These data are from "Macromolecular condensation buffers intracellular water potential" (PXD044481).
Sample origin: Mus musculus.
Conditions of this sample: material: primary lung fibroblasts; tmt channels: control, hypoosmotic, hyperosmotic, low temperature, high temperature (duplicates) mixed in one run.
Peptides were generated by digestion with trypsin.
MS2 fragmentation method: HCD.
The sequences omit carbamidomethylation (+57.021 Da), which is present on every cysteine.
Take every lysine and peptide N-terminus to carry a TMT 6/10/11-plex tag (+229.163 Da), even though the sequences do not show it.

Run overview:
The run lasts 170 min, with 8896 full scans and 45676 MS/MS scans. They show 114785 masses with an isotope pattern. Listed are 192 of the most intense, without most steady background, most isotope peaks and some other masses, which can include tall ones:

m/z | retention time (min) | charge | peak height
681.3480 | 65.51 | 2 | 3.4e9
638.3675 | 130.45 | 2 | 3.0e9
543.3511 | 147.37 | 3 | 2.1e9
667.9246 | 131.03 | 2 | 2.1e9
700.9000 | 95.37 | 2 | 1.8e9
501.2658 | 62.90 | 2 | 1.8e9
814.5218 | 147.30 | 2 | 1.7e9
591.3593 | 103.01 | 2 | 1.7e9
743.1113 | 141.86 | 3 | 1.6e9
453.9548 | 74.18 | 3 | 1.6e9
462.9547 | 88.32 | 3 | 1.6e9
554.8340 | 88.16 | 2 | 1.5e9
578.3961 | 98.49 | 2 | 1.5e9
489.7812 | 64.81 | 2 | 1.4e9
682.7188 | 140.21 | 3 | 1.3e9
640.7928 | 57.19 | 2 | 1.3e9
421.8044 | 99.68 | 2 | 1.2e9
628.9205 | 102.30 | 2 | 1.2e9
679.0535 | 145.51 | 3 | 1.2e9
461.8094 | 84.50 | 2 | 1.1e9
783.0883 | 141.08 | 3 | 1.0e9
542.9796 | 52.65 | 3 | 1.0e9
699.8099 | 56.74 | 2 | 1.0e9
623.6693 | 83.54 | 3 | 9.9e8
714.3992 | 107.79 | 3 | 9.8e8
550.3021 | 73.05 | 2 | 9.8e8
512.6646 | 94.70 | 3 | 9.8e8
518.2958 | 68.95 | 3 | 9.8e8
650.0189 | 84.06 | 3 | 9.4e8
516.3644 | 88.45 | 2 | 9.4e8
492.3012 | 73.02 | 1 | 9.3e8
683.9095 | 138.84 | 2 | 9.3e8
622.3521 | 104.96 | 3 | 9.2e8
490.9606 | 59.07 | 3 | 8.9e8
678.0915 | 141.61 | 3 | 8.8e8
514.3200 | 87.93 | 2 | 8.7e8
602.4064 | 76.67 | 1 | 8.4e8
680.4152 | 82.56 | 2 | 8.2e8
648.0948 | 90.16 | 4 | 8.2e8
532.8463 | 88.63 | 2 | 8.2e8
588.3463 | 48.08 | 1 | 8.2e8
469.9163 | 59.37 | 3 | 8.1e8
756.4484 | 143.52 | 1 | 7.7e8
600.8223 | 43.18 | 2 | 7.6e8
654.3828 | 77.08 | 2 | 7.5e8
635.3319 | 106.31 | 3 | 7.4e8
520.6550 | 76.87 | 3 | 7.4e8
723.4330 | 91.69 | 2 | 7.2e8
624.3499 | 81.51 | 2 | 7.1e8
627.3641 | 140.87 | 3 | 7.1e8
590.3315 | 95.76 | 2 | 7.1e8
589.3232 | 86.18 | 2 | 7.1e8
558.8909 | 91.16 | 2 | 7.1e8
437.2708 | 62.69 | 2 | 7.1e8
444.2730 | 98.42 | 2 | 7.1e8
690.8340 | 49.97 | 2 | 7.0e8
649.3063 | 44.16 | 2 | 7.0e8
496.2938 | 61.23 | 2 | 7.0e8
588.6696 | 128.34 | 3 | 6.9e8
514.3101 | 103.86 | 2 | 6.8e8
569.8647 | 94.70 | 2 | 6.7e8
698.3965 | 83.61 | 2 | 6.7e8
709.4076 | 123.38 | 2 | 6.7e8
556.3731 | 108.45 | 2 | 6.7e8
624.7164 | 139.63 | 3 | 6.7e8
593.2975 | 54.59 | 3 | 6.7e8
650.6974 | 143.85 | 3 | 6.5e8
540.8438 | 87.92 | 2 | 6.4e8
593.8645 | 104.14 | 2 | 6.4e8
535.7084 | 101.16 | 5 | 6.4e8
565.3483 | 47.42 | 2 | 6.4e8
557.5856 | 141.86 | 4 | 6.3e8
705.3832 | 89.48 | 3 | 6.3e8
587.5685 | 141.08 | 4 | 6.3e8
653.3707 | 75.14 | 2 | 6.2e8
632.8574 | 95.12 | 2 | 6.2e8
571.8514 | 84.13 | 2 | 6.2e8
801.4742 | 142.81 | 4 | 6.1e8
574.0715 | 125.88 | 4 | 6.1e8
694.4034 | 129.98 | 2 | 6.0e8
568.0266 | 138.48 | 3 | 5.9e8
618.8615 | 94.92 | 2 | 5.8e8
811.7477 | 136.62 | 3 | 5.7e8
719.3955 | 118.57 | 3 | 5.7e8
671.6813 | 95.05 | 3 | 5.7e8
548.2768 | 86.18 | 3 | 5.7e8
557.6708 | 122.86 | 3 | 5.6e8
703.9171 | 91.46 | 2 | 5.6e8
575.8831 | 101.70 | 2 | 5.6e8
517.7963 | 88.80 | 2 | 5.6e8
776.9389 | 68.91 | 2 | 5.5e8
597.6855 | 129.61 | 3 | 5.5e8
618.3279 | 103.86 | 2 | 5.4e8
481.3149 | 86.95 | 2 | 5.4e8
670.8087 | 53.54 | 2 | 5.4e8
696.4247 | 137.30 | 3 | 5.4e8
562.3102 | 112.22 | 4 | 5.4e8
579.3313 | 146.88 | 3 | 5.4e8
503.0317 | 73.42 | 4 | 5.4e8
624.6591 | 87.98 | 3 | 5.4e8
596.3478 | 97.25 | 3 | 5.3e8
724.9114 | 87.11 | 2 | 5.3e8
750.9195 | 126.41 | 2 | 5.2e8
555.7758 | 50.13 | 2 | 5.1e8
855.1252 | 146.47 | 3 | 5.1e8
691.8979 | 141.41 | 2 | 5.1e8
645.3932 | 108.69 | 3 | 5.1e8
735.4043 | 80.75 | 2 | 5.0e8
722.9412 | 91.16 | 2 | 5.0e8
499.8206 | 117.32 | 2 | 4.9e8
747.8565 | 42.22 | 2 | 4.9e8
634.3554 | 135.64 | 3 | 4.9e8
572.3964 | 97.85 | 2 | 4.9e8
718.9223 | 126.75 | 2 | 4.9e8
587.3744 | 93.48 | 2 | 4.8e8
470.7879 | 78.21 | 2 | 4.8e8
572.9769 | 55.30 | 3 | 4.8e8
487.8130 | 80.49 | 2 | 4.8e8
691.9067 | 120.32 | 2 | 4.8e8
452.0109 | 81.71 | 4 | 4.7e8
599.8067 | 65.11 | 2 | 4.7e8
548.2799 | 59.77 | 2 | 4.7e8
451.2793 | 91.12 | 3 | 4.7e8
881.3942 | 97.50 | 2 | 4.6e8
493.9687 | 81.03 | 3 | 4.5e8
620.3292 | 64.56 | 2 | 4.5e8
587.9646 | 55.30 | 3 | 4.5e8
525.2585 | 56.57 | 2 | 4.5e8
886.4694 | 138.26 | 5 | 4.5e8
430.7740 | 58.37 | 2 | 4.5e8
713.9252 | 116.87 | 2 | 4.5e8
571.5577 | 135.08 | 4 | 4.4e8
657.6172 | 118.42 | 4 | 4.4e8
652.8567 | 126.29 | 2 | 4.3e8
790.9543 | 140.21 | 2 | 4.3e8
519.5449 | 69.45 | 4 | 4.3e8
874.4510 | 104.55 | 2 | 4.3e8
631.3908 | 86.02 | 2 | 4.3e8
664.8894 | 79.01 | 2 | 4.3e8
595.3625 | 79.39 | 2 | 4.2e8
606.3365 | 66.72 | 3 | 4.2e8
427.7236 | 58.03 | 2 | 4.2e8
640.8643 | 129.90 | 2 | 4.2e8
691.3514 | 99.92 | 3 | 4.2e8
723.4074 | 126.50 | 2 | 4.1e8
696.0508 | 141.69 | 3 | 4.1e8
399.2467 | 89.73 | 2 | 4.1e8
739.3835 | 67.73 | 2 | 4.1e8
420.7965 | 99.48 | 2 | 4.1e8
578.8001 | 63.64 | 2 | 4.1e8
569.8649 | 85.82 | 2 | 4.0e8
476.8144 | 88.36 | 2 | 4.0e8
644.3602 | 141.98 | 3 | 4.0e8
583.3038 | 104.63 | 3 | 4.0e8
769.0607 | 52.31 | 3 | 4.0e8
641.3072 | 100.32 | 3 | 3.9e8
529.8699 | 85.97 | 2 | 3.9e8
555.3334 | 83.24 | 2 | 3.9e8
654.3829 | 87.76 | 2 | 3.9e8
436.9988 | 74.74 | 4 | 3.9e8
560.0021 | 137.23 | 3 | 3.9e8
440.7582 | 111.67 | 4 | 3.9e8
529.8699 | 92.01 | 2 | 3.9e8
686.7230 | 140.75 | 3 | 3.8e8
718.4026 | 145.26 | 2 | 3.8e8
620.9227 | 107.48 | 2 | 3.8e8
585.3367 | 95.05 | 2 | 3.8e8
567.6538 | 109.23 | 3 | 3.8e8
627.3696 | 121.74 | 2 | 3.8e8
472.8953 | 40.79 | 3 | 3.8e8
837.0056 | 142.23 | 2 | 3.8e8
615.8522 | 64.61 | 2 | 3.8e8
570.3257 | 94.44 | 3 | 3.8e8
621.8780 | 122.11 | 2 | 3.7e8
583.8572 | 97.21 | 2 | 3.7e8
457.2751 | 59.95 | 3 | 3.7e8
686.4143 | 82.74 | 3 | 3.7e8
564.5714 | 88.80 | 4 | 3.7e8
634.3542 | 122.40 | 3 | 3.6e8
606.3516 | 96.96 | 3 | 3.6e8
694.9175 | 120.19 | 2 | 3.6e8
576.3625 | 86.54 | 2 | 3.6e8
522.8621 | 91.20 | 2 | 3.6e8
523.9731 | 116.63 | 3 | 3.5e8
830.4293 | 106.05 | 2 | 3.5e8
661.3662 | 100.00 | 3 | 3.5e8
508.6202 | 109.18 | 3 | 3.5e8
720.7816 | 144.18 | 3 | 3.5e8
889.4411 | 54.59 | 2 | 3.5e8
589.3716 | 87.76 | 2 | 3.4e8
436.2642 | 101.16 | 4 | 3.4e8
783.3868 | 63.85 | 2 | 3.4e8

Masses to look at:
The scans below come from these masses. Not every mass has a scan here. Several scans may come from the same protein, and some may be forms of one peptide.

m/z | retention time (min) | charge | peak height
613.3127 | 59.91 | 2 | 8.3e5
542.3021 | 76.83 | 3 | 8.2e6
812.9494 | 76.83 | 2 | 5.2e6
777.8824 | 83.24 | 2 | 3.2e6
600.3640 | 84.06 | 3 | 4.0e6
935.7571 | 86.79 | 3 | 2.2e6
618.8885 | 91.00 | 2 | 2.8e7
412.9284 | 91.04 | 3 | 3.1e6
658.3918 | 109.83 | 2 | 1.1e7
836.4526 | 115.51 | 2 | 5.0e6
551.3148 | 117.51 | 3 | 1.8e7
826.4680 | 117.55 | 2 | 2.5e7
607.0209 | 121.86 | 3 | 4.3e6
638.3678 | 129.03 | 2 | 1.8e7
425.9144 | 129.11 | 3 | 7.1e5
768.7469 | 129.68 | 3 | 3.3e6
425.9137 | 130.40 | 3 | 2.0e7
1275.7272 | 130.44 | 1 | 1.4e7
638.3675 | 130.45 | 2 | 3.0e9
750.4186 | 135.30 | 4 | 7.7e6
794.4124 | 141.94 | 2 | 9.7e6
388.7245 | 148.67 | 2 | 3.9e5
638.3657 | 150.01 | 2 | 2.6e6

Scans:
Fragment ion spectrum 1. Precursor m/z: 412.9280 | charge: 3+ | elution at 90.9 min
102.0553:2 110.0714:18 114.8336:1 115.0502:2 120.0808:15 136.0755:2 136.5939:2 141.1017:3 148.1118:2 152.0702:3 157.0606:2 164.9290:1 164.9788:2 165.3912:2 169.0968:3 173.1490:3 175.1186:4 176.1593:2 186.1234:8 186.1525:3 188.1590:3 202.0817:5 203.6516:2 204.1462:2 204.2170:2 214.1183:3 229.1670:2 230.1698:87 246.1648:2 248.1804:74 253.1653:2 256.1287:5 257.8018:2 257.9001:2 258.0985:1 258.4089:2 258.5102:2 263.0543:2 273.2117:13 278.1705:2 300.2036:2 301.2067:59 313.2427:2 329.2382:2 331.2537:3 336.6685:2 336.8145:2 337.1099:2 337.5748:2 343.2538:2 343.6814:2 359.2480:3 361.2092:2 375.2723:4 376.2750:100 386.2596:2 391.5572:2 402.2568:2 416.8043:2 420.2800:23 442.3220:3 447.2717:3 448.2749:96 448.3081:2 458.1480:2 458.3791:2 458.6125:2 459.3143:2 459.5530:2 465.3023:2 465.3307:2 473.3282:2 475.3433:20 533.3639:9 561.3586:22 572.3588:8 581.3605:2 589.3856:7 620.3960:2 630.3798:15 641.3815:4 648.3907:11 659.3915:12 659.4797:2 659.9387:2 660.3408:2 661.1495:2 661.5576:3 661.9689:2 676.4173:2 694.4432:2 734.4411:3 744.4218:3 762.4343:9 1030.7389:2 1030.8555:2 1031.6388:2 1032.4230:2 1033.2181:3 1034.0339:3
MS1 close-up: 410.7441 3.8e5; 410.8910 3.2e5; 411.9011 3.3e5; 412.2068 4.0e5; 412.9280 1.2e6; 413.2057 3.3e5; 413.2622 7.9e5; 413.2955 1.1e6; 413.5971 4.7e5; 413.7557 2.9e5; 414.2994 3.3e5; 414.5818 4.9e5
Matched peaks: 376.2750 -> y1+; 475.3433 -> y2+; 589.3856 -> y3+; 676.4173 -> y4+; 301.2067 -> b1+; 448.2749 -> b2+; 561.3586 -> b3+; 648.3907 -> b4+; 762.4343 -> b5+; 359.2480 -> y1-NH3+; 572.3588 -> y3-NH3+; 659.3915 -> y4-NH3+; 630.3798 -> b4-H2O+; 744.4218 -> b5-H2O+; 273.2117 -> a1+; 420.2800 -> a2+; 533.3639 -> a3+; 620.3960 -> a4+; 734.4411 -> a5+; 186.1234 -> internal-NV-CO; 202.0817 -> internal-SN; 214.1183 -> internal-NV; 120.0808 -> imm(F); 230.1698 -> intact tag
Peptide call: AFISNVK (99%)
Protein: Cytoskeleton-associated protein 5 (Ckap5, A2AGT5)

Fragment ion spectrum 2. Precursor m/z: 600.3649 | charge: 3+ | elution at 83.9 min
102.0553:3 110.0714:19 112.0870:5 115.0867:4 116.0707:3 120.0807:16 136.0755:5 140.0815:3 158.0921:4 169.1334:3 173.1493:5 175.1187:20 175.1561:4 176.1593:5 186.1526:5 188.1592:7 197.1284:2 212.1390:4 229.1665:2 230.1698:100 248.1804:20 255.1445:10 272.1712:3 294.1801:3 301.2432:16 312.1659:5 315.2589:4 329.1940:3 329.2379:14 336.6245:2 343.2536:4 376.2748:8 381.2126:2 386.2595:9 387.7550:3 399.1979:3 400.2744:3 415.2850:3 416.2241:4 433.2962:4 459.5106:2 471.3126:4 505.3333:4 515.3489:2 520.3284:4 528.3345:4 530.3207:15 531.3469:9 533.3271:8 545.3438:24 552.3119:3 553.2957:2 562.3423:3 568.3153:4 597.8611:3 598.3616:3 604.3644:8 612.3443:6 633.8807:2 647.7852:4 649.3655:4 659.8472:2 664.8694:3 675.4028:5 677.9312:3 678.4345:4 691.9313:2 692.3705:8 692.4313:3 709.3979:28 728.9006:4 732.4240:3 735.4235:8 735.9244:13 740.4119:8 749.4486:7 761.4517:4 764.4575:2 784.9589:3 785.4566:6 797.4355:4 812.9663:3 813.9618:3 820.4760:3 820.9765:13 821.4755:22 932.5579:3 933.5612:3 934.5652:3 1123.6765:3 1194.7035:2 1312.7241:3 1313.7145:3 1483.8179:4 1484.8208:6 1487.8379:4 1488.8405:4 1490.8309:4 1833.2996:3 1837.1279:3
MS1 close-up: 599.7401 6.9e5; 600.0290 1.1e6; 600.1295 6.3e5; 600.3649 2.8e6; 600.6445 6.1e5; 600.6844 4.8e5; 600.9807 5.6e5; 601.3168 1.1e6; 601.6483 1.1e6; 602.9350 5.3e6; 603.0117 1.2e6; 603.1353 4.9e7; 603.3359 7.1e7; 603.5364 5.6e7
Matched peaks: 175.1187 -> y1+; 272.1712 -> y2+; 329.1940 -> y3+; 416.2241 -> y4+; 612.3443 -> y6+; 709.3979 -> y7+; 1123.6765 -> y9+; 562.3423 -> y9++; 1194.7035 -> y10+; 597.8611 -> y10++; 735.4235 -> y13++; 329.2379 -> b1+; 386.2595 -> b2+; 533.3271 -> b3+; 604.3644 -> b4+; 675.4028 -> b5+; 732.4240 -> b6+; 545.3438 -> b7++; 691.9313 -> b10++; 158.0921 -> y1-NH3+; 255.1445 -> y2-NH3+; 312.1659 -> y3-NH3+; 399.1979 -> y4-NH3+; 692.3705 -> y7-NH3+; 633.8807 -> b9-NH3++; 301.2432 -> a1+; 505.3333 -> a3+; 294.1801 -> internal-PPV; 381.2126 -> internal-PPVS; 112.0870 -> imm(R-NH3); 120.0807 -> imm(F); 230.1698 -> intact tag; 598.3616 -> y10++ 13C; 692.4313 -> b10++ 13C; 735.9244 -> y13++ 13C
Peptide call: VGFAAGKPPVSGPR picked at isotope +1 (99%)
Protein: Microtubule-actin cross-linking factor 1, isoforms 1/2/3/4 (Macf1, Q9QXZ0)

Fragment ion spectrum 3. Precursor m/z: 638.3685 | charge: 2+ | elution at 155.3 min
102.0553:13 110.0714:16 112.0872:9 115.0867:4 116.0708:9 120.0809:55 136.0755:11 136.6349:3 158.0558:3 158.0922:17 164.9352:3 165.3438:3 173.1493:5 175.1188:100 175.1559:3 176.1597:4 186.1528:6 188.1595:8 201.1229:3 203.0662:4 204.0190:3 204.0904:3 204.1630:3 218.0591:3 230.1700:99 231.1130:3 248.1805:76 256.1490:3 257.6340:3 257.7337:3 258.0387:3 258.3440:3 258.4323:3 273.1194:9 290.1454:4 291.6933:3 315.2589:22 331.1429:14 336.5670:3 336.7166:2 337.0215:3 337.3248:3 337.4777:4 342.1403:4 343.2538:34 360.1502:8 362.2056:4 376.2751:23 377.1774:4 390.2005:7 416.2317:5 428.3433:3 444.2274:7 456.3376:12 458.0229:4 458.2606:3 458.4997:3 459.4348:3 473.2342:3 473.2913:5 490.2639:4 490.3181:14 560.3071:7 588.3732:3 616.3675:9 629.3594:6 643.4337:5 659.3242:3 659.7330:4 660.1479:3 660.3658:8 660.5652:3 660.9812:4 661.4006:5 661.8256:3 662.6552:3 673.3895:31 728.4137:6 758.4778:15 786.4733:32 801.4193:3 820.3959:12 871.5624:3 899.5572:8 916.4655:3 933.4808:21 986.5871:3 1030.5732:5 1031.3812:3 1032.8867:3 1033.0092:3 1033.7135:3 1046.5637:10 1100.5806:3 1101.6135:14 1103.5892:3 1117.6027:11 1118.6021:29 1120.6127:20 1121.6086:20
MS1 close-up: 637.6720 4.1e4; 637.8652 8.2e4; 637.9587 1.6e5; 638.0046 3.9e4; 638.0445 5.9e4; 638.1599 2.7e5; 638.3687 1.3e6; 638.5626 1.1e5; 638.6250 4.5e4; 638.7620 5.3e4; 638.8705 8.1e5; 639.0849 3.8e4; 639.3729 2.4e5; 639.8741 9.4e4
Matched peaks: 175.1188 -> y1+; 290.1454 -> y2+; 377.1774 -> y3+; 490.2639 -> y4+; 660.3658 -> y6+; 820.3959 -> y7+; 933.4808 -> y8+; 343.2538 -> b1+; 456.3376 -> b2+; 616.3675 -> b3+; 673.3895 -> b4+; 786.4733 -> b5+; 899.5572 -> b6+; 986.5871 -> b7+; 1101.6135 -> b8+; 158.0922 -> y1-NH3+; 273.1194 -> y2-NH3+; 360.1502 -> y3-NH3+; 473.2342 -> y4-NH3+; 315.2589 -> a1+; 428.3433 -> a2+; 588.3732 -> a3+; 758.4778 -> a5+; 871.5624 -> a6+; 629.3594 -> precursor-H2O++; 331.1429 -> internal-LCG; 444.2274 -> internal-LCGL; 112.0872 -> imm(R-NH3); 230.1700 -> intact tag
Peptide call: LLCGLLSDR (99%)
Protein: Macrophage migration inhibitory factor (Mif, P34884)

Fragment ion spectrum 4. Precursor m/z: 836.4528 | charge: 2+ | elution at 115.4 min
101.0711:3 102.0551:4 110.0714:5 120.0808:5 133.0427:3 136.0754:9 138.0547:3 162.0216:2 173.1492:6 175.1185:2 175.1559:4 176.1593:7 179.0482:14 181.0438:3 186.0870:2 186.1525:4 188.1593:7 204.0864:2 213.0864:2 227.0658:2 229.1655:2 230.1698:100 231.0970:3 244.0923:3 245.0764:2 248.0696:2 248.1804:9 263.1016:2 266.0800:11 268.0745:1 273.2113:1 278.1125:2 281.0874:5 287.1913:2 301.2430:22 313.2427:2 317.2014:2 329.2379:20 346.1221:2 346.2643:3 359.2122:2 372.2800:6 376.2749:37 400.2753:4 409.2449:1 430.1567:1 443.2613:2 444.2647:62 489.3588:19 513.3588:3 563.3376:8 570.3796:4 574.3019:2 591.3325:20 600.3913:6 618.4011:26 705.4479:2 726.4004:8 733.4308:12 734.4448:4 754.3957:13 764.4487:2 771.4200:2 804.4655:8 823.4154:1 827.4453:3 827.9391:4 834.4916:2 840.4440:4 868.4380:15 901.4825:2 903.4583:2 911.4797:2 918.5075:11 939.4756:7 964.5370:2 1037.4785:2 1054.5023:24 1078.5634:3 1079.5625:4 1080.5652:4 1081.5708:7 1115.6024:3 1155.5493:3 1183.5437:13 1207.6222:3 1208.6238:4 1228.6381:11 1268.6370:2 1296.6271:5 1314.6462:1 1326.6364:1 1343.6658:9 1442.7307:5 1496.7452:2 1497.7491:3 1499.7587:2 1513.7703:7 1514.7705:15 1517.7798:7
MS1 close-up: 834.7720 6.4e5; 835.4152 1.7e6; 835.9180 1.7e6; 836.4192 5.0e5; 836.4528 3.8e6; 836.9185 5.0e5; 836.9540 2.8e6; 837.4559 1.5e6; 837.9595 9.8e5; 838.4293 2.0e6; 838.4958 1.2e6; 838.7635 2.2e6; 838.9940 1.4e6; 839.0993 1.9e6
Matched peaks: 376.2749 -> y1+; 489.3588 -> y2+; 618.4011 -> y3+; 733.4308 -> y4+; 804.4655 -> y5+; 918.5075 -> y6+; 1081.5708 -> y7+; 1228.6381 -> y8+; 1343.6658 -> y9+; 329.2379 -> b1+; 444.2647 -> b2+; 591.3325 -> b3+; 754.3957 -> b4+; 868.4380 -> b5+; 939.4756 -> b6+; 1054.5023 -> b7+; 1183.5437 -> b8+; 1296.6271 -> b9+; 600.3913 -> y3-H2O+; 901.4825 -> y6-NH3+; 1326.6364 -> y9-NH3+; 1037.4785 -> b7-NH3+; 301.2430 -> a1+; 563.3376 -> a3+; 726.4004 -> a4+; 840.4440 -> a5+; 911.4797 -> a6+; 1155.5493 -> a8+; 1268.6370 -> a9+; 827.4453 -> precursor-H2O++; 827.9391 -> precursor-NH3++; 186.0870 -> internal-NA; 227.0658 -> internal-DE-H2O; 245.0764 -> internal-DE; 263.1016 -> internal-DF; 278.1125 -> internal-YN; 430.1567 -> internal-NADE; 102.0551 -> imm(E); 120.0808 -> imm(F); 136.0754 -> imm(Y); 230.1698 -> intact tag
Peptide call: VDFYNADELK (99%)
Protein: Xylosyl- and glucuronyltransferase LARGE1 (Large1, Q9Z1M7)

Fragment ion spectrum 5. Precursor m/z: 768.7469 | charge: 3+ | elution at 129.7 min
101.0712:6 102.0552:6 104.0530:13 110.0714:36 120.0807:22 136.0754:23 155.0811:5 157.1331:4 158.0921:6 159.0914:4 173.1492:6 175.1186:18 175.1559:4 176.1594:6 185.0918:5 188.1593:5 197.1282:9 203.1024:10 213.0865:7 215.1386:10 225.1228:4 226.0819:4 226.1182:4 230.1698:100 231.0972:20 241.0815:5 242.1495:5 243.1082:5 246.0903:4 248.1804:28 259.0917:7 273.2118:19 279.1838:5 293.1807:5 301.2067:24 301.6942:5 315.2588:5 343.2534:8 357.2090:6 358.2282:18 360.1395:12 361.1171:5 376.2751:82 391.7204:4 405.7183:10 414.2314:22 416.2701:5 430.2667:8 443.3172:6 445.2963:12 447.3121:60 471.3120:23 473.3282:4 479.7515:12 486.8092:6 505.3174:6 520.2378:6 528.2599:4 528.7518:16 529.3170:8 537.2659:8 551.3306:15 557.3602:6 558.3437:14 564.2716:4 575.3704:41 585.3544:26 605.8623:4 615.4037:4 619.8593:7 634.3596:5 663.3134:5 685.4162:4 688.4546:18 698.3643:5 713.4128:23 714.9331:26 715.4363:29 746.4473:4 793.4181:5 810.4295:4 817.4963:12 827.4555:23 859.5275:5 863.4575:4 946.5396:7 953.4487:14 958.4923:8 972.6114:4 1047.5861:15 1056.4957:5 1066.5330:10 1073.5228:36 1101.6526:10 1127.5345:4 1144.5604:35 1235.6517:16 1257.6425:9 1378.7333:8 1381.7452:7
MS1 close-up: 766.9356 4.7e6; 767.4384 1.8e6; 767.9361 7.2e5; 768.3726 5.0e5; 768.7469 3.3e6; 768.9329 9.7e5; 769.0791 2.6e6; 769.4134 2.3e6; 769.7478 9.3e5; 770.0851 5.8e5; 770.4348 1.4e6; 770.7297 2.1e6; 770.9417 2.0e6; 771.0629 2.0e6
Matched peaks: 376.2751 -> y1+; 447.3121 -> y2+; 575.3704 -> y3+; 688.4546 -> y4+; 817.4963 -> y5+; 946.5396 -> y6+; 1047.5861 -> y7+; 301.2067 -> b1+; 358.2282 -> b2+; 471.3120 -> b3+; 585.3544 -> b4+; 713.4128 -> b5+; 827.4555 -> b6+; 958.4923 -> b7+; 1073.5228 -> b8+; 1144.5604 -> b9+; 1257.6425 -> b10+; 557.3602 -> y3-H2O+; 558.3437 -> y3-NH3+; 810.4295 -> b6-NH3+; 1056.4957 -> b8-NH3+; 1127.5345 -> b9-NH3+; 273.2118 -> a1+; 443.3172 -> a3+; 685.4162 -> a5+; 197.1282 -> internal-IT-H2O; 203.1024 -> internal-TE-CO; 213.0865 -> internal-TE-H2O; 215.1386 -> internal-IT; 231.0972 -> internal-TE; 241.0815 -> internal-EE-H2O; 242.1495 -> internal-LQ; 243.1082 -> internal-NQ; 246.0903 -> internal-NM; 259.0917 -> internal-EE; 360.1395 -> internal-TEE; 361.1171 -> internal-NMD; 101.0712 -> imm(Q); 102.0552 -> imm(E); 104.0530 -> imm(M); 230.1698 -> intact tag
Peptide call: AGLNQNMDAITEELQAK (99%)
Protein: Microtubule-actin cross-linking factor 1, isoforms 1/2/3/4 (Macf1, Q9QXZ0)

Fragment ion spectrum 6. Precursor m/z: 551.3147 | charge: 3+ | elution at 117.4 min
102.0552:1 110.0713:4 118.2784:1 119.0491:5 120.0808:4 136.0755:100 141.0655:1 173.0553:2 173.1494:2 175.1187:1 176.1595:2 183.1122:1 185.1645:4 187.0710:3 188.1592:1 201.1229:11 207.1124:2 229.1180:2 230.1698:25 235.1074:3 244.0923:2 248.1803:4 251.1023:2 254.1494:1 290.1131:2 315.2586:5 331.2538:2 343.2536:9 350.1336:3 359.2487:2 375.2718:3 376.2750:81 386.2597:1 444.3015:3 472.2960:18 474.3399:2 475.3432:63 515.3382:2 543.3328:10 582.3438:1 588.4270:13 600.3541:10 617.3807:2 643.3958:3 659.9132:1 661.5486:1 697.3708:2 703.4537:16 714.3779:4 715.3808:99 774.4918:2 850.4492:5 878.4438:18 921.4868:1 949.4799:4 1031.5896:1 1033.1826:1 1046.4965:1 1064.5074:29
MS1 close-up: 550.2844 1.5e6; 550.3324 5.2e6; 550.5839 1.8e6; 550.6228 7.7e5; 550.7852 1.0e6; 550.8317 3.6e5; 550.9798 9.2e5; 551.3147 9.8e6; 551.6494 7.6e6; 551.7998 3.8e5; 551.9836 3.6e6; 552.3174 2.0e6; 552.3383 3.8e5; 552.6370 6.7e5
Matched peaks: 376.2750 -> y1+; 475.3432 -> y2+; 588.4270 -> y3+; 703.4537 -> y4+; 774.4918 -> y5+; 343.2536 -> b1+; 472.2960 -> b2+; 543.3328 -> b3+; 600.3541 -> b4+; 715.3808 -> b5+; 878.4438 -> b6+; 949.4799 -> b7+; 1064.5074 -> b8+; 359.2487 -> y1-NH3+; 582.3438 -> b4-H2O+; 697.3708 -> b5-H2O+; 1046.4965 -> b8-H2O+; 315.2586 -> a1+; 444.3015 -> a2+; 515.3382 -> a3+; 850.4492 -> a6+; 921.4868 -> a7+; 173.0553 -> internal-GD; 187.0710 -> internal-AD; 201.1229 -> internal-DL-CO; 207.1124 -> internal-YA-CO; 229.1180 -> internal-DL; 235.1074 -> internal-YA; 244.0923 -> internal-AGD; 350.1336 -> internal-DYA; 102.0552 -> imm(E); 136.0755 -> imm(Y); 230.1698 -> intact tag
Peptide call: LEAGDYADLVK (99%)
Protein: Cytoskeleton-associated protein 5 (Ckap5, A2AGT5)

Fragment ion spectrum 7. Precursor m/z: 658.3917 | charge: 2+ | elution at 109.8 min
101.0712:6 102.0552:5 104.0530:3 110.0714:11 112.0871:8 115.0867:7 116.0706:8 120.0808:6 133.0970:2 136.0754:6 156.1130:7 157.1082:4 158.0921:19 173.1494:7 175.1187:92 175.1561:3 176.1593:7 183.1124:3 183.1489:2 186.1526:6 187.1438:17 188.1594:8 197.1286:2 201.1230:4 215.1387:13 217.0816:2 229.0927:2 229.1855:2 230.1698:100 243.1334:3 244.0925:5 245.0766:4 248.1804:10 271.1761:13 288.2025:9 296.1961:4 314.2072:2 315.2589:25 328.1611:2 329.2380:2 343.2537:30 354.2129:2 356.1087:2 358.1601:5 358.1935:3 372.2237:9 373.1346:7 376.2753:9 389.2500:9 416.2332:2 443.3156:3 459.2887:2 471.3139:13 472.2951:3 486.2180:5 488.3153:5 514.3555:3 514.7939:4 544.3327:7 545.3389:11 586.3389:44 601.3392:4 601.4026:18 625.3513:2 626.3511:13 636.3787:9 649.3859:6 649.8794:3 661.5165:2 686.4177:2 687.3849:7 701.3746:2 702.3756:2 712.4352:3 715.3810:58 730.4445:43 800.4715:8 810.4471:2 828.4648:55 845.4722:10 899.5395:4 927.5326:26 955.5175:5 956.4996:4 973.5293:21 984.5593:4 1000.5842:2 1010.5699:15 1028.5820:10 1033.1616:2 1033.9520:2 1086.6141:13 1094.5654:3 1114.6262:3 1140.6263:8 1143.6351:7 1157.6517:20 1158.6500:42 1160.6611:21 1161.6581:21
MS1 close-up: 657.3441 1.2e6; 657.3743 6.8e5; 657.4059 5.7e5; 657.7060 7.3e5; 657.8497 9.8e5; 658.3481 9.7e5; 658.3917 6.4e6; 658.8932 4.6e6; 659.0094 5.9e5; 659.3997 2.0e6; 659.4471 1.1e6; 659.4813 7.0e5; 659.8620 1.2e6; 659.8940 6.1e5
Matched peaks: 175.1187 -> y1+; 288.2025 -> y2+; 389.2500 -> y3+; 488.3153 -> y4+; 601.4026 -> y5+; 730.4445 -> y6+; 845.4722 -> y7+; 973.5293 -> y8+; 343.2537 -> b1+; 471.3139 -> b2+; 586.3389 -> b3+; 715.3810 -> b4+; 828.4648 -> b5+; 927.5326 -> b6+; 1028.5820 -> b7+; 157.1082 -> y1-H2O+; 158.0921 -> y1-NH3+; 271.1761 -> y2-NH3+; 372.2237 -> y3-NH3+; 712.4352 -> y6-H2O+; 955.5175 -> y8-H2O+; 956.4996 -> y8-NH3+; 810.4471 -> b5-H2O+; 1010.5699 -> b7-H2O+; 315.2589 -> a1+; 443.3156 -> a2+; 687.3849 -> a4+; 800.4715 -> a5+; 899.5395 -> a6+; 1000.5842 -> a7+; 649.3859 -> precursor-H2O++; 649.8794 -> precursor-NH3++; 183.1124 -> internal-VT-H2O; 187.1438 -> internal-TL-CO; 197.1286 -> internal-TL-H2O; 201.1230 -> internal-VT; 215.1387 -> internal-TL; 217.0816 -> internal-DE-CO; 243.1334 -> internal-EL; 244.0925 -> internal-QD; 245.0766 -> internal-DE; 296.1961 -> internal-LVT-H2O; 314.2072 -> internal-LVT; 358.1601 -> internal-DEL; 373.1346 -> internal-QDE; 486.2180 -> internal-QDEL; 101.0712 -> imm(Q); 102.0552 -> imm(E); 112.0871 -> imm(R-NH3); 230.1698 -> intact tag
Peptide call: LQDELVTLR (99%)
Protein: Microtubule-actin cross-linking factor 1, isoforms 1/2/3/4 (Macf1, Q9QXZ0)

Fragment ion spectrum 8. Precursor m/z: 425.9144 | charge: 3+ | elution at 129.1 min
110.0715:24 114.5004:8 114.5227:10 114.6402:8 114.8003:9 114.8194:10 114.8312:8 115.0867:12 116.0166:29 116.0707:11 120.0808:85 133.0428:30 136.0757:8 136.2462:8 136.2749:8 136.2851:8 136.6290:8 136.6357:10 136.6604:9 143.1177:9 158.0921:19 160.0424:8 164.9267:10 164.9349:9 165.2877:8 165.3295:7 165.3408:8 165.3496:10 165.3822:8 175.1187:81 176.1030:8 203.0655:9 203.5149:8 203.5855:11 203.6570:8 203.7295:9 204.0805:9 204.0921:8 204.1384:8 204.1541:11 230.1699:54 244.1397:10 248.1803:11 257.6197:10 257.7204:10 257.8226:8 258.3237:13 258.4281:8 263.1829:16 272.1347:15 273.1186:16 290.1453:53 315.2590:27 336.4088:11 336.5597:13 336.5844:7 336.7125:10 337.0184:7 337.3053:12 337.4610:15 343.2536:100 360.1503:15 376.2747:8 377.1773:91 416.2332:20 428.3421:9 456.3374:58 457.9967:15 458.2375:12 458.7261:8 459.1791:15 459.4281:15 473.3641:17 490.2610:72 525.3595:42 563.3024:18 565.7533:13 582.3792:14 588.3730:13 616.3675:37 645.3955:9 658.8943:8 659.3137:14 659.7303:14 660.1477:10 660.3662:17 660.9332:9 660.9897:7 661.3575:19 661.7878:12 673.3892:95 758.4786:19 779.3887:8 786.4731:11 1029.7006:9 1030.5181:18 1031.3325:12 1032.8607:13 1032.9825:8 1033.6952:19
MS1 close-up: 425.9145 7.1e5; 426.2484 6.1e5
Same neutral mass as scan 3, at another charge, but 26 min earlier. The peaks in common include that scan's b3+, b4+, b5+, y1+, y2+, y3+, y4+ and y6+.
Matched peaks: 175.1187 -> y1+; 290.1453 -> y2+; 377.1773 -> y3+; 490.2610 -> y4+; 660.3662 -> y6+; 343.2536 -> b1+; 456.3374 -> b2+; 616.3675 -> b3+; 673.3892 -> b4+; 786.4731 -> b5+; 158.0921 -> y1-NH3+; 272.1347 -> y2-H2O+; 273.1186 -> y2-NH3+; 360.1503 -> y3-NH3+; 458.2375 -> y8-H2O++; 458.7261 -> y8-NH3++; 315.2590 -> a1+; 428.3421 -> a2+; 588.3730 -> a3+; 645.3955 -> a4+; 758.4786 -> a5+; 203.0655 -> internal-SD; 133.0428 -> imm(C(cam)); 230.1699 -> intact tag
Peptide call: LLCGLLSDR (99%)
Protein: Macrophage migration inhibitory factor (Mif, P34884)

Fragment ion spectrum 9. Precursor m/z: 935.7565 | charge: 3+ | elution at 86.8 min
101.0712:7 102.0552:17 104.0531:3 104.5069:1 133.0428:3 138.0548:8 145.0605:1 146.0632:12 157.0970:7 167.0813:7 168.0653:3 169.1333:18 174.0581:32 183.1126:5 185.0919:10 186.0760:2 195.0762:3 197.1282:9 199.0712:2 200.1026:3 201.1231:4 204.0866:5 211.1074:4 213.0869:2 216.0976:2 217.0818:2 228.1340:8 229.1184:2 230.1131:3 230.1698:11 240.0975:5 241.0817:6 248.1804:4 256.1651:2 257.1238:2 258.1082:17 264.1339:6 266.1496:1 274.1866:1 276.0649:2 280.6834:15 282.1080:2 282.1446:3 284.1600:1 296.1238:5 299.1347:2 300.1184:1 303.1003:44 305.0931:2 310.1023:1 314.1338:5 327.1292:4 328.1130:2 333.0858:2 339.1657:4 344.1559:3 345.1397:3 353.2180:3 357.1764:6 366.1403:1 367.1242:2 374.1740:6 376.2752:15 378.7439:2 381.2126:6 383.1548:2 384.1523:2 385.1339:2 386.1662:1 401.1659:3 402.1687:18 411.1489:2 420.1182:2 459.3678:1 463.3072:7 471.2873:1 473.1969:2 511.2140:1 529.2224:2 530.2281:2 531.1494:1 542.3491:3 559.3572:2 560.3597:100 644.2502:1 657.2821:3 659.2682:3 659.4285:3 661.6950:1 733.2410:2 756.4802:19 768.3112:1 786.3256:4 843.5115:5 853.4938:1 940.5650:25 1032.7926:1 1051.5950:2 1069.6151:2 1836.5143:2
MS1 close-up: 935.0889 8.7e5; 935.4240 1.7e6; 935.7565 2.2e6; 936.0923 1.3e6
Matched peaks: none
Peptide call: no confident match

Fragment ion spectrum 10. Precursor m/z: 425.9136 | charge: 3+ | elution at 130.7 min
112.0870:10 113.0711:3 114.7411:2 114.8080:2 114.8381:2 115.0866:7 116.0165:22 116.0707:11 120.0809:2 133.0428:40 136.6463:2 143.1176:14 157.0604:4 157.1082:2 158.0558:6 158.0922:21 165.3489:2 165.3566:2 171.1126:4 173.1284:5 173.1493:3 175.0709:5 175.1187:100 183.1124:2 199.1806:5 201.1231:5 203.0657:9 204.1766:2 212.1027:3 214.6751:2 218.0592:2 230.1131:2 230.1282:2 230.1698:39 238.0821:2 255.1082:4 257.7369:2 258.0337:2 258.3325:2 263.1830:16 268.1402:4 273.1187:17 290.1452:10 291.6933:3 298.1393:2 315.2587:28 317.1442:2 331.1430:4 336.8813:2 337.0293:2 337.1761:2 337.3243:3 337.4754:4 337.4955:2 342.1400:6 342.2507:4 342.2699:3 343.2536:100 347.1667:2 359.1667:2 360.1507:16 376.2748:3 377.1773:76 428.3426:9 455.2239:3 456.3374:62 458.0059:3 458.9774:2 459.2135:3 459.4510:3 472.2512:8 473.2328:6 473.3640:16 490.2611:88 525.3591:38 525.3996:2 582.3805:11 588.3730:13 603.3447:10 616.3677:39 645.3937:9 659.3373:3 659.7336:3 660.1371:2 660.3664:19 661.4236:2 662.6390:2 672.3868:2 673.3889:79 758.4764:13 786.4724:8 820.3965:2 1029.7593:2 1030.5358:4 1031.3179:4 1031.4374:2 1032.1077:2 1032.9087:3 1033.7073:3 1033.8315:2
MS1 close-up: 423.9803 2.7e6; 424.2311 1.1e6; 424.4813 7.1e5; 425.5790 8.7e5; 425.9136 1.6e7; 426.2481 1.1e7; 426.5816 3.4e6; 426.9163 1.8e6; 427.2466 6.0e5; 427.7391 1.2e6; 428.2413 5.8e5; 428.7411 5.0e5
The same precursor as scan 8, but 2 min later. Shared peaks include scan 8's b3+, b4+, b5+, y1+, y2+, y3+, y4+ and y6+.
Matched peaks: 175.1187 -> y1+; 290.1452 -> y2+; 377.1773 -> y3+; 490.2611 -> y4+; 603.3447 -> y5+; 660.3664 -> y6+; 820.3965 -> y7+; 343.2536 -> b1+; 456.3374 -> b2+; 616.3677 -> b3+; 673.3889 -> b4+; 786.4724 -> b5+; 157.1082 -> y1-H2O+; 158.0922 -> y1-NH3+; 273.1187 -> y2-NH3+; 359.1667 -> y3-H2O+; 360.1507 -> y3-NH3+; 472.2512 -> y4-H2O+; 473.2328 -> y4-NH3+; 315.2587 -> a1+; 428.3426 -> a2+; 588.3730 -> a3+; 645.3937 -> a4+; 758.4764 -> a5+; 143.1176 -> internal-GL-CO; 171.1126 -> internal-GL; 173.1284 -> internal-LS-CO; 175.0709 -> internal-SD-CO; 183.1124 -> internal-LS-H2O; 201.1231 -> internal-LS; 203.0657 -> internal-SD; 218.0592 -> internal-CG; 331.1430 -> internal-LCG; 112.0870 -> imm(R-NH3); 133.0428 -> imm(C(cam)); 230.1698 -> intact tag
Peptide call: LLCGLLSDR (99%)
Protein: Macrophage migration inhibitory factor (Mif, P34884)

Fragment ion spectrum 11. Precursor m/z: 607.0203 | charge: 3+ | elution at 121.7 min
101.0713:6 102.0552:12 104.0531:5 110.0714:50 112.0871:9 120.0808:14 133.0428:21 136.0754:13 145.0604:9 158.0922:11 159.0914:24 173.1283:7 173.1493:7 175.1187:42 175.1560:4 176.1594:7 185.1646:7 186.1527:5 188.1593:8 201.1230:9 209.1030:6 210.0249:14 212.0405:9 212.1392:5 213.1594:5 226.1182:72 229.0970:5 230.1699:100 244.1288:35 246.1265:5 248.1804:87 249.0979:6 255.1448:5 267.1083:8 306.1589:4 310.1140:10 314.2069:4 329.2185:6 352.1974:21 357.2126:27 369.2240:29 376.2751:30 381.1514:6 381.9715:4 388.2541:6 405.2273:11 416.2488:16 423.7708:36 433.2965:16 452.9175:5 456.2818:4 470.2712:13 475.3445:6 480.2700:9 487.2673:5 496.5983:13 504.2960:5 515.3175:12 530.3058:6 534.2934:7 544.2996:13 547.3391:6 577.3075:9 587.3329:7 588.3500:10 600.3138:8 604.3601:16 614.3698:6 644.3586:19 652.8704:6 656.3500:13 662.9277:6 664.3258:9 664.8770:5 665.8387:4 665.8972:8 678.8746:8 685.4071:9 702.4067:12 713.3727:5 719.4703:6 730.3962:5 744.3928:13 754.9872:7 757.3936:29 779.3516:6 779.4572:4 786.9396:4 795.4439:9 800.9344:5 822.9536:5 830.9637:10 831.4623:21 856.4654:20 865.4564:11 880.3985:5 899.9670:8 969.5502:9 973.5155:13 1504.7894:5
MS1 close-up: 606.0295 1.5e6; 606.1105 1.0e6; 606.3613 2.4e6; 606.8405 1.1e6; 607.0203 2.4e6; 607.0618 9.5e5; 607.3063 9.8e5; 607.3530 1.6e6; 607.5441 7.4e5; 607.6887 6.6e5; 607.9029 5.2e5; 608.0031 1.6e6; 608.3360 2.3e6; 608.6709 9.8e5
Matched peaks: 175.1187 -> y1+; 423.7708 -> y5++; 588.3500 -> y8++; 652.8704 -> y9++; 702.4067 -> y10++; 416.2488 -> b1+; 515.3175 -> b2+; 644.3586 -> b3+; 973.5155 -> b6+; 665.8972 -> b7++; 779.4572 -> b9++; 158.0922 -> y1-NH3+; 388.2541 -> a1+; 102.0552 -> imm(E); 112.0871 -> imm(R-NH3); 159.0914 -> imm(W); 230.1699 -> intact tag
Peptide call: WVELTDKLNSR (99%)
Protein: Microtubule-actin cross-linking factor 1, isoforms 1/2/3/4 (Macf1, Q9QXZ0)

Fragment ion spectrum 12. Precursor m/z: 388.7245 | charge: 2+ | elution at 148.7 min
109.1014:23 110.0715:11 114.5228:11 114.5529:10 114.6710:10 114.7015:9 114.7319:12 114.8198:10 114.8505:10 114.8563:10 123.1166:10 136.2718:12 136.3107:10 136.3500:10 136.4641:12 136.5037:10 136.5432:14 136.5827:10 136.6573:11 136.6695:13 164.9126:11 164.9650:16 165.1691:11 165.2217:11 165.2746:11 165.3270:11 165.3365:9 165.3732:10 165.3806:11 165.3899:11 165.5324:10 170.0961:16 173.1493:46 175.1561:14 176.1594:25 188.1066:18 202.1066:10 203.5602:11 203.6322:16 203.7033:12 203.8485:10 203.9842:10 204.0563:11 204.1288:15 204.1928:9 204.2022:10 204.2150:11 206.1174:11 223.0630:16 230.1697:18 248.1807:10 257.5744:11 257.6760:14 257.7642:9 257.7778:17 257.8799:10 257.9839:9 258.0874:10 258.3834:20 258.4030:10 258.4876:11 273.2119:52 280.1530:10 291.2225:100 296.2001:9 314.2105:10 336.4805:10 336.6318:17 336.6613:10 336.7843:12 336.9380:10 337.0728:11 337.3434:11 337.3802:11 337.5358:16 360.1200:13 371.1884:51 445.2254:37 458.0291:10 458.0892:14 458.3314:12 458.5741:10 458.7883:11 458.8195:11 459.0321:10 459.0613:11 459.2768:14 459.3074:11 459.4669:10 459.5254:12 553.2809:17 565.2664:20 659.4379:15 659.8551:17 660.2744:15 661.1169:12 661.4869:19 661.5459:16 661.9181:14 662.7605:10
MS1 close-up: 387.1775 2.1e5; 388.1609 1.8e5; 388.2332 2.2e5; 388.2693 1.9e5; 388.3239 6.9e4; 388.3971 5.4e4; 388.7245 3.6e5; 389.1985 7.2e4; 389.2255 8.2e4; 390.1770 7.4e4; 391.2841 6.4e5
Matched peaks: none
Peptide call: no peptide assigned

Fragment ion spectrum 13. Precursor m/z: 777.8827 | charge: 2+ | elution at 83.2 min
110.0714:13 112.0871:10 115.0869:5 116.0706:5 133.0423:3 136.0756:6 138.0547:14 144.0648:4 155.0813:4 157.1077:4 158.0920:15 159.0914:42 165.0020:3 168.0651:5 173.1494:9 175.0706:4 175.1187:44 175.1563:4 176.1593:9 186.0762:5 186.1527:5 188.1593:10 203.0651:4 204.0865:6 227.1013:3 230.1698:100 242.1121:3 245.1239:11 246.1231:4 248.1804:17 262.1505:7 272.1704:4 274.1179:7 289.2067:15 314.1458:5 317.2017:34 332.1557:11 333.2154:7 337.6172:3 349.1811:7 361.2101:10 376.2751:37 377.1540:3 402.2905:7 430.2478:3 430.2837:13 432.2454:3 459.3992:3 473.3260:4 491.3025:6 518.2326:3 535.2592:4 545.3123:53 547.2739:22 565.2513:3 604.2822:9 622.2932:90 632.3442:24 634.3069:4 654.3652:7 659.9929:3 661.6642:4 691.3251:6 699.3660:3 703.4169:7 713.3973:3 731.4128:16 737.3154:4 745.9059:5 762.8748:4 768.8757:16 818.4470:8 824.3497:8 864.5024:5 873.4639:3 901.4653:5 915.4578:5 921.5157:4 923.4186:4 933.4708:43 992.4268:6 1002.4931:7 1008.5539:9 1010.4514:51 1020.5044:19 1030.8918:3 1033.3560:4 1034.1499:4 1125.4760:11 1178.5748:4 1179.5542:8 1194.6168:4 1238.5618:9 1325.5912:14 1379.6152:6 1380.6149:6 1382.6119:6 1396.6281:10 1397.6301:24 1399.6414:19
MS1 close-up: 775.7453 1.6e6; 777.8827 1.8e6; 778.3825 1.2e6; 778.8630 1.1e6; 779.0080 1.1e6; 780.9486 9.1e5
Matched peaks: 175.1187 -> y1+; 262.1505 -> y2+; 349.1811 -> y3+; 535.2592 -> y4+; 622.2932 -> y5+; 737.3154 -> y6+; 824.3497 -> y7+; 923.4186 -> y8+; 1010.4514 -> y9+; 1125.4760 -> y10+; 1238.5618 -> y11+; 317.2017 -> b1+; 430.2837 -> b2+; 545.3123 -> b3+; 632.3442 -> b4+; 731.4128 -> b5+; 818.4470 -> b6+; 933.4708 -> b7+; 1020.5044 -> b8+; 157.1077 -> y1-H2O+; 158.0920 -> y1-NH3+; 245.1239 -> y2-NH3+; 332.1557 -> y3-NH3+; 518.2326 -> y4-NH3+; 604.2822 -> y5-H2O+; 713.3973 -> b5-H2O+; 915.4578 -> b7-H2O+; 1002.4931 -> b8-H2O+; 289.2067 -> a1+; 402.2905 -> a2+; 703.4169 -> a5+; 768.8757 -> precursor-H2O++; 175.0706 -> internal-SS; 203.0651 -> internal-DS; 246.1231 -> internal-SW-CO; 274.1179 -> internal-SW; 112.0871 -> imm(R-NH3); 159.0914 -> imm(W); 230.1698 -> intact tag
Peptide call: SLDSVSDSWSSR (99%)
Protein: Microtubule-actin cross-linking factor 1, isoforms 1/2/3/4 (Macf1, Q9QXZ0)

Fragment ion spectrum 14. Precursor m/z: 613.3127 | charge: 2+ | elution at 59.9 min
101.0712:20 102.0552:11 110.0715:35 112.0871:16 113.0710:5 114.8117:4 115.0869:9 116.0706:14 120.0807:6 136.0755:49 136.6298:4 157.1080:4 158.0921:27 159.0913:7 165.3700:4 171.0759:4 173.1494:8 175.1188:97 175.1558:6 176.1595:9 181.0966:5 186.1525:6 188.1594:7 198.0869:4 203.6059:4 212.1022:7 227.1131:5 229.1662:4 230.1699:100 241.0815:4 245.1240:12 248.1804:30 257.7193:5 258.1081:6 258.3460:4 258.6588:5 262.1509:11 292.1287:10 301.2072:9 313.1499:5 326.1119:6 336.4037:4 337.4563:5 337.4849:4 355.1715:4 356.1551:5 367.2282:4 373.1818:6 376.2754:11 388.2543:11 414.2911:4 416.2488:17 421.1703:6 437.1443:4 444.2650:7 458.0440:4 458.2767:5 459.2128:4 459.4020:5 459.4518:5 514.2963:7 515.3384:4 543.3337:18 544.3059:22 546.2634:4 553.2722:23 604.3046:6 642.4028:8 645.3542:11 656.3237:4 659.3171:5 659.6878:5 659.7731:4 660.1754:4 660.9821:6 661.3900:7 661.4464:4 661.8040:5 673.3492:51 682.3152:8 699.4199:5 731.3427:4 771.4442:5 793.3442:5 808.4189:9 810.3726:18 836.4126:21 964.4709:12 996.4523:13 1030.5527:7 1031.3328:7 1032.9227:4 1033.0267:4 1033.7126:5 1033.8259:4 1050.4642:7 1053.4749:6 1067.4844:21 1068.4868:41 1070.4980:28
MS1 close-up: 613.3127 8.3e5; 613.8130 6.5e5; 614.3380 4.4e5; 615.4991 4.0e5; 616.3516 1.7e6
Matched peaks: 175.1188 -> y1+; 262.1509 -> y2+; 553.2722 -> y4+; 682.3152 -> y5+; 810.3726 -> y6+; 416.2488 -> b1+; 544.3059 -> b2+; 673.3492 -> b3+; 836.4126 -> b4+; 964.4709 -> b5+; 157.1080 -> y1-H2O+; 158.0921 -> y1-NH3+; 245.1240 -> y2-NH3+; 373.1818 -> y3-NH3+; 793.3442 -> y6-NH3+; 656.3237 -> b3-NH3+; 388.2543 -> a1+; 645.3542 -> a3+; 808.4189 -> a4+; 604.3046 -> precursor-H2O++; 421.1703 -> internal-QEY; 101.0712 -> imm(Q); 102.0552 -> imm(E); 112.0871 -> imm(R-NH3); 136.0755 -> imm(Y); 159.0913 -> imm(W); 230.1699 -> intact tag
Peptide call: WQEYQSR (99%)
Protein: Microtubule-actin cross-linking factor 1, isoforms 1/2/3/4 (Macf1, Q9QXZ0)

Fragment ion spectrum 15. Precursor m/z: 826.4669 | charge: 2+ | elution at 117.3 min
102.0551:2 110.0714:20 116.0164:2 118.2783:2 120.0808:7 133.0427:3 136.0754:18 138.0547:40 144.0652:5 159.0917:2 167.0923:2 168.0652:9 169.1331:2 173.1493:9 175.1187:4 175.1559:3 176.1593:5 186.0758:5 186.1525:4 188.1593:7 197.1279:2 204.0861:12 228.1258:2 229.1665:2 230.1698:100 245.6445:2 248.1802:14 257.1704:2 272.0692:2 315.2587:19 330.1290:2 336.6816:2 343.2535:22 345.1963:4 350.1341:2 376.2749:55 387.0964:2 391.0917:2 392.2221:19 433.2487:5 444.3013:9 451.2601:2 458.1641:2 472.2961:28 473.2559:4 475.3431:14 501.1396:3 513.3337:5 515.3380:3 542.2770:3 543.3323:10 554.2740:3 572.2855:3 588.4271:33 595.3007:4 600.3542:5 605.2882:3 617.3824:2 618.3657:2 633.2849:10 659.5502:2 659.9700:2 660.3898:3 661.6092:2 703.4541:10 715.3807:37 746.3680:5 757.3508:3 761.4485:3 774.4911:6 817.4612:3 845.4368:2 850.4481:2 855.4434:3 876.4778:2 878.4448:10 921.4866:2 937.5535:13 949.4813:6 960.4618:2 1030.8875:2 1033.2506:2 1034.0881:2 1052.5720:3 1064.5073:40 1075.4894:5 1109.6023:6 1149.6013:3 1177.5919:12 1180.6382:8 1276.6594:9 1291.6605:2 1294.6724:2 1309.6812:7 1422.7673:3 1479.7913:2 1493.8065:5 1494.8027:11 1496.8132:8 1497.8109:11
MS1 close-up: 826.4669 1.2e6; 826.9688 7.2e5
Same neutral mass as scan 6, in a different charge state and at about the same time. The peaks in common include scan 6's b6+, b7+, b8+, y1+, y2+, y3+, y4+ and y5+.
Matched peaks: 376.2749 -> y1+; 475.3431 -> y2+; 588.4271 -> y3+; 703.4541 -> y4+; 774.4911 -> y5+; 937.5535 -> y6+; 1052.5720 -> y7+; 1109.6023 -> y8+; 1180.6382 -> y9+; 1309.6812 -> y10+; 343.2535 -> b1+; 472.2961 -> b2+; 543.3323 -> b3+; 600.3542 -> b4+; 715.3807 -> b5+; 878.4448 -> b6+; 949.4813 -> b7+; 1064.5073 -> b8+; 1177.5919 -> b9+; 1276.6594 -> b10+; 1291.6605 -> y10-H2O+; 315.2587 -> a1+; 444.3013 -> a2+; 515.3380 -> a3+; 850.4481 -> a6+; 921.4866 -> a7+; 1149.6013 -> a9+; 817.4612 -> precursor-H2O++; 350.1341 -> internal-DYA; 102.0551 -> imm(E); 136.0754 -> imm(Y); 230.1698 -> intact tag
Peptide call: LEAGDYADLVK (99%)
Protein: Cytoskeleton-associated protein 5 (Ckap5, A2AGT5)

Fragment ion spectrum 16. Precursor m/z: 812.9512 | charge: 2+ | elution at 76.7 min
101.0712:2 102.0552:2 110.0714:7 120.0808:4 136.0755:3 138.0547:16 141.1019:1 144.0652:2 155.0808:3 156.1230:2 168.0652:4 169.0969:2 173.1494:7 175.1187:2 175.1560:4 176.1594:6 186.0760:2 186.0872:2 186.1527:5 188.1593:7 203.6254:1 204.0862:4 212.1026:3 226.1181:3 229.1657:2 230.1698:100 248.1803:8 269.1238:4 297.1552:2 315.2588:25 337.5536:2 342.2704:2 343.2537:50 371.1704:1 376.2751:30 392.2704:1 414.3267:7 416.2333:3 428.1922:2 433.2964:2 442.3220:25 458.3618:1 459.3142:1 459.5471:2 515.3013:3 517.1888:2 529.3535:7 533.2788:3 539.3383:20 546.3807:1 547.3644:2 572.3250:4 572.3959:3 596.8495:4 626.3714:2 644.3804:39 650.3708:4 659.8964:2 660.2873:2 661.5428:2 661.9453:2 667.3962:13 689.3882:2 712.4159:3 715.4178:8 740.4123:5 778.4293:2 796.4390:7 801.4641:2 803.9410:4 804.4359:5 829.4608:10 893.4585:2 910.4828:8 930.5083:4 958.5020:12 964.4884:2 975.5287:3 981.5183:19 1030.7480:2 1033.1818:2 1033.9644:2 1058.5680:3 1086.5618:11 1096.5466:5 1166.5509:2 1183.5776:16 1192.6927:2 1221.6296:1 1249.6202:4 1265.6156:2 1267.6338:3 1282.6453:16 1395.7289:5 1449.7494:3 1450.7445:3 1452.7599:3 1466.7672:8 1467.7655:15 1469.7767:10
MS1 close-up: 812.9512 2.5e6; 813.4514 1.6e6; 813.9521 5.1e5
Matched peaks: 376.2751 -> y1+; 539.3383 -> y2+; 667.3962 -> y3+; 796.4390 -> y4+; 910.4828 -> y5+; 981.5183 -> y6+; 1096.5466 -> y7+; 1183.5776 -> y8+; 1282.6453 -> y9+; 343.2537 -> b1+; 442.3220 -> b2+; 529.3535 -> b3+; 644.3804 -> b4+; 715.4178 -> b5+; 829.4608 -> b6+; 958.5020 -> b7+; 1086.5618 -> b8+; 1249.6202 -> b9+; 650.3708 -> y3-NH3+; 778.4293 -> y4-H2O+; 893.4585 -> y5-NH3+; 964.4884 -> y6-NH3+; 1166.5509 -> y8-NH3+; 1265.6156 -> y9-NH3+; 626.3714 -> b4-H2O+; 315.2588 -> a1+; 414.3267 -> a2+; 801.4641 -> a6+; 930.5083 -> a7+; 1058.5680 -> a8+; 1221.6296 -> a9+; 803.9410 -> precursor-H2O++; 804.4359 -> precursor-NH3++; 186.0872 -> internal-AN; 101.0712 -> imm(Q); 102.0552 -> imm(E); 136.0755 -> imm(Y); 230.1698 -> intact tag
Peptide call: LVSDANEQYK (99%)
Protein: Microtubule-actin cross-linking factor 1, isoforms 1/2/3/4 (Macf1, Q9QXZ0)

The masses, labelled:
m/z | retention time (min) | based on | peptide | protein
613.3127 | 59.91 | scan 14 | WQEYQSR | Macf1
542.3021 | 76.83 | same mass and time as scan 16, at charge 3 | LVSDANEQYK | Macf1
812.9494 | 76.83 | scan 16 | LVSDANEQYK | Macf1
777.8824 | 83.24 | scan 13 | SLDSVSDSWSSR | Macf1
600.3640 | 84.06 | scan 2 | VGFAAGKPPVSGPR picked at isotope +1 | Macf1
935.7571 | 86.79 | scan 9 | unassigned | -
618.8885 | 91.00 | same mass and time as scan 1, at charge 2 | AFISNVK | Ckap5
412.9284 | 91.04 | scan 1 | AFISNVK | Ckap5
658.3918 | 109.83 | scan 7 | LQDELVTLR | Macf1
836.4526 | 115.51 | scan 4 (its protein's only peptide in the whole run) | VDFYNADELK | Large1 (rests on one peptide)
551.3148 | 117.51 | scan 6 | LEAGDYADLVK | Ckap5
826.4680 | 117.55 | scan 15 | LEAGDYADLVK | Ckap5
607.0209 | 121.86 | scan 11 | WVELTDKLNSR | Macf1
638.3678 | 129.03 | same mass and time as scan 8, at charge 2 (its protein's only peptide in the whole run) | LLCGLLSDR | Mif (rests on one peptide)
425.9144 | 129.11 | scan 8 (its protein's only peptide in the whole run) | LLCGLLSDR | Mif (rests on one peptide)
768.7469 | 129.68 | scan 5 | AGLNQNMDAITEELQAK | Macf1
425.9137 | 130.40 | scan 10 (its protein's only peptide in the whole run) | LLCGLLSDR | Mif (rests on one peptide)
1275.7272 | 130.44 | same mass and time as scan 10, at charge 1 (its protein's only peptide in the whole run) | LLCGLLSDR | Mif (rests on one peptide)
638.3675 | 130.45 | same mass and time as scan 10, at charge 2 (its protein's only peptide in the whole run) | LLCGLLSDR | Mif (rests on one peptide)
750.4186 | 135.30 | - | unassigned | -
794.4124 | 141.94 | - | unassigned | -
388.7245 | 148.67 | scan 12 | unassigned | -
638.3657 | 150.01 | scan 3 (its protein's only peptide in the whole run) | LLCGLLSDR | Mif (rests on one peptide)

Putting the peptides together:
- Scans 1, 6 and 15: 2 peptides of Cytoskeleton-associated protein 5 (Ckap5, A2AGT5). These scans cover residues 312-322 and 755-761 of its 2032 residues.
- Scans 2, 5, 7, 11, 13, 14 and 16: 7 peptides of Microtubule-actin cross-linking factor 1, isoforms 1/2/3/4 (Macf1, Q9QXZ0). These scans cover residues 316-322, 512-520, 1945-1958, 3419-3430, 4628-4638, 4949-4965 and 5603-5612 of its 7354 residues.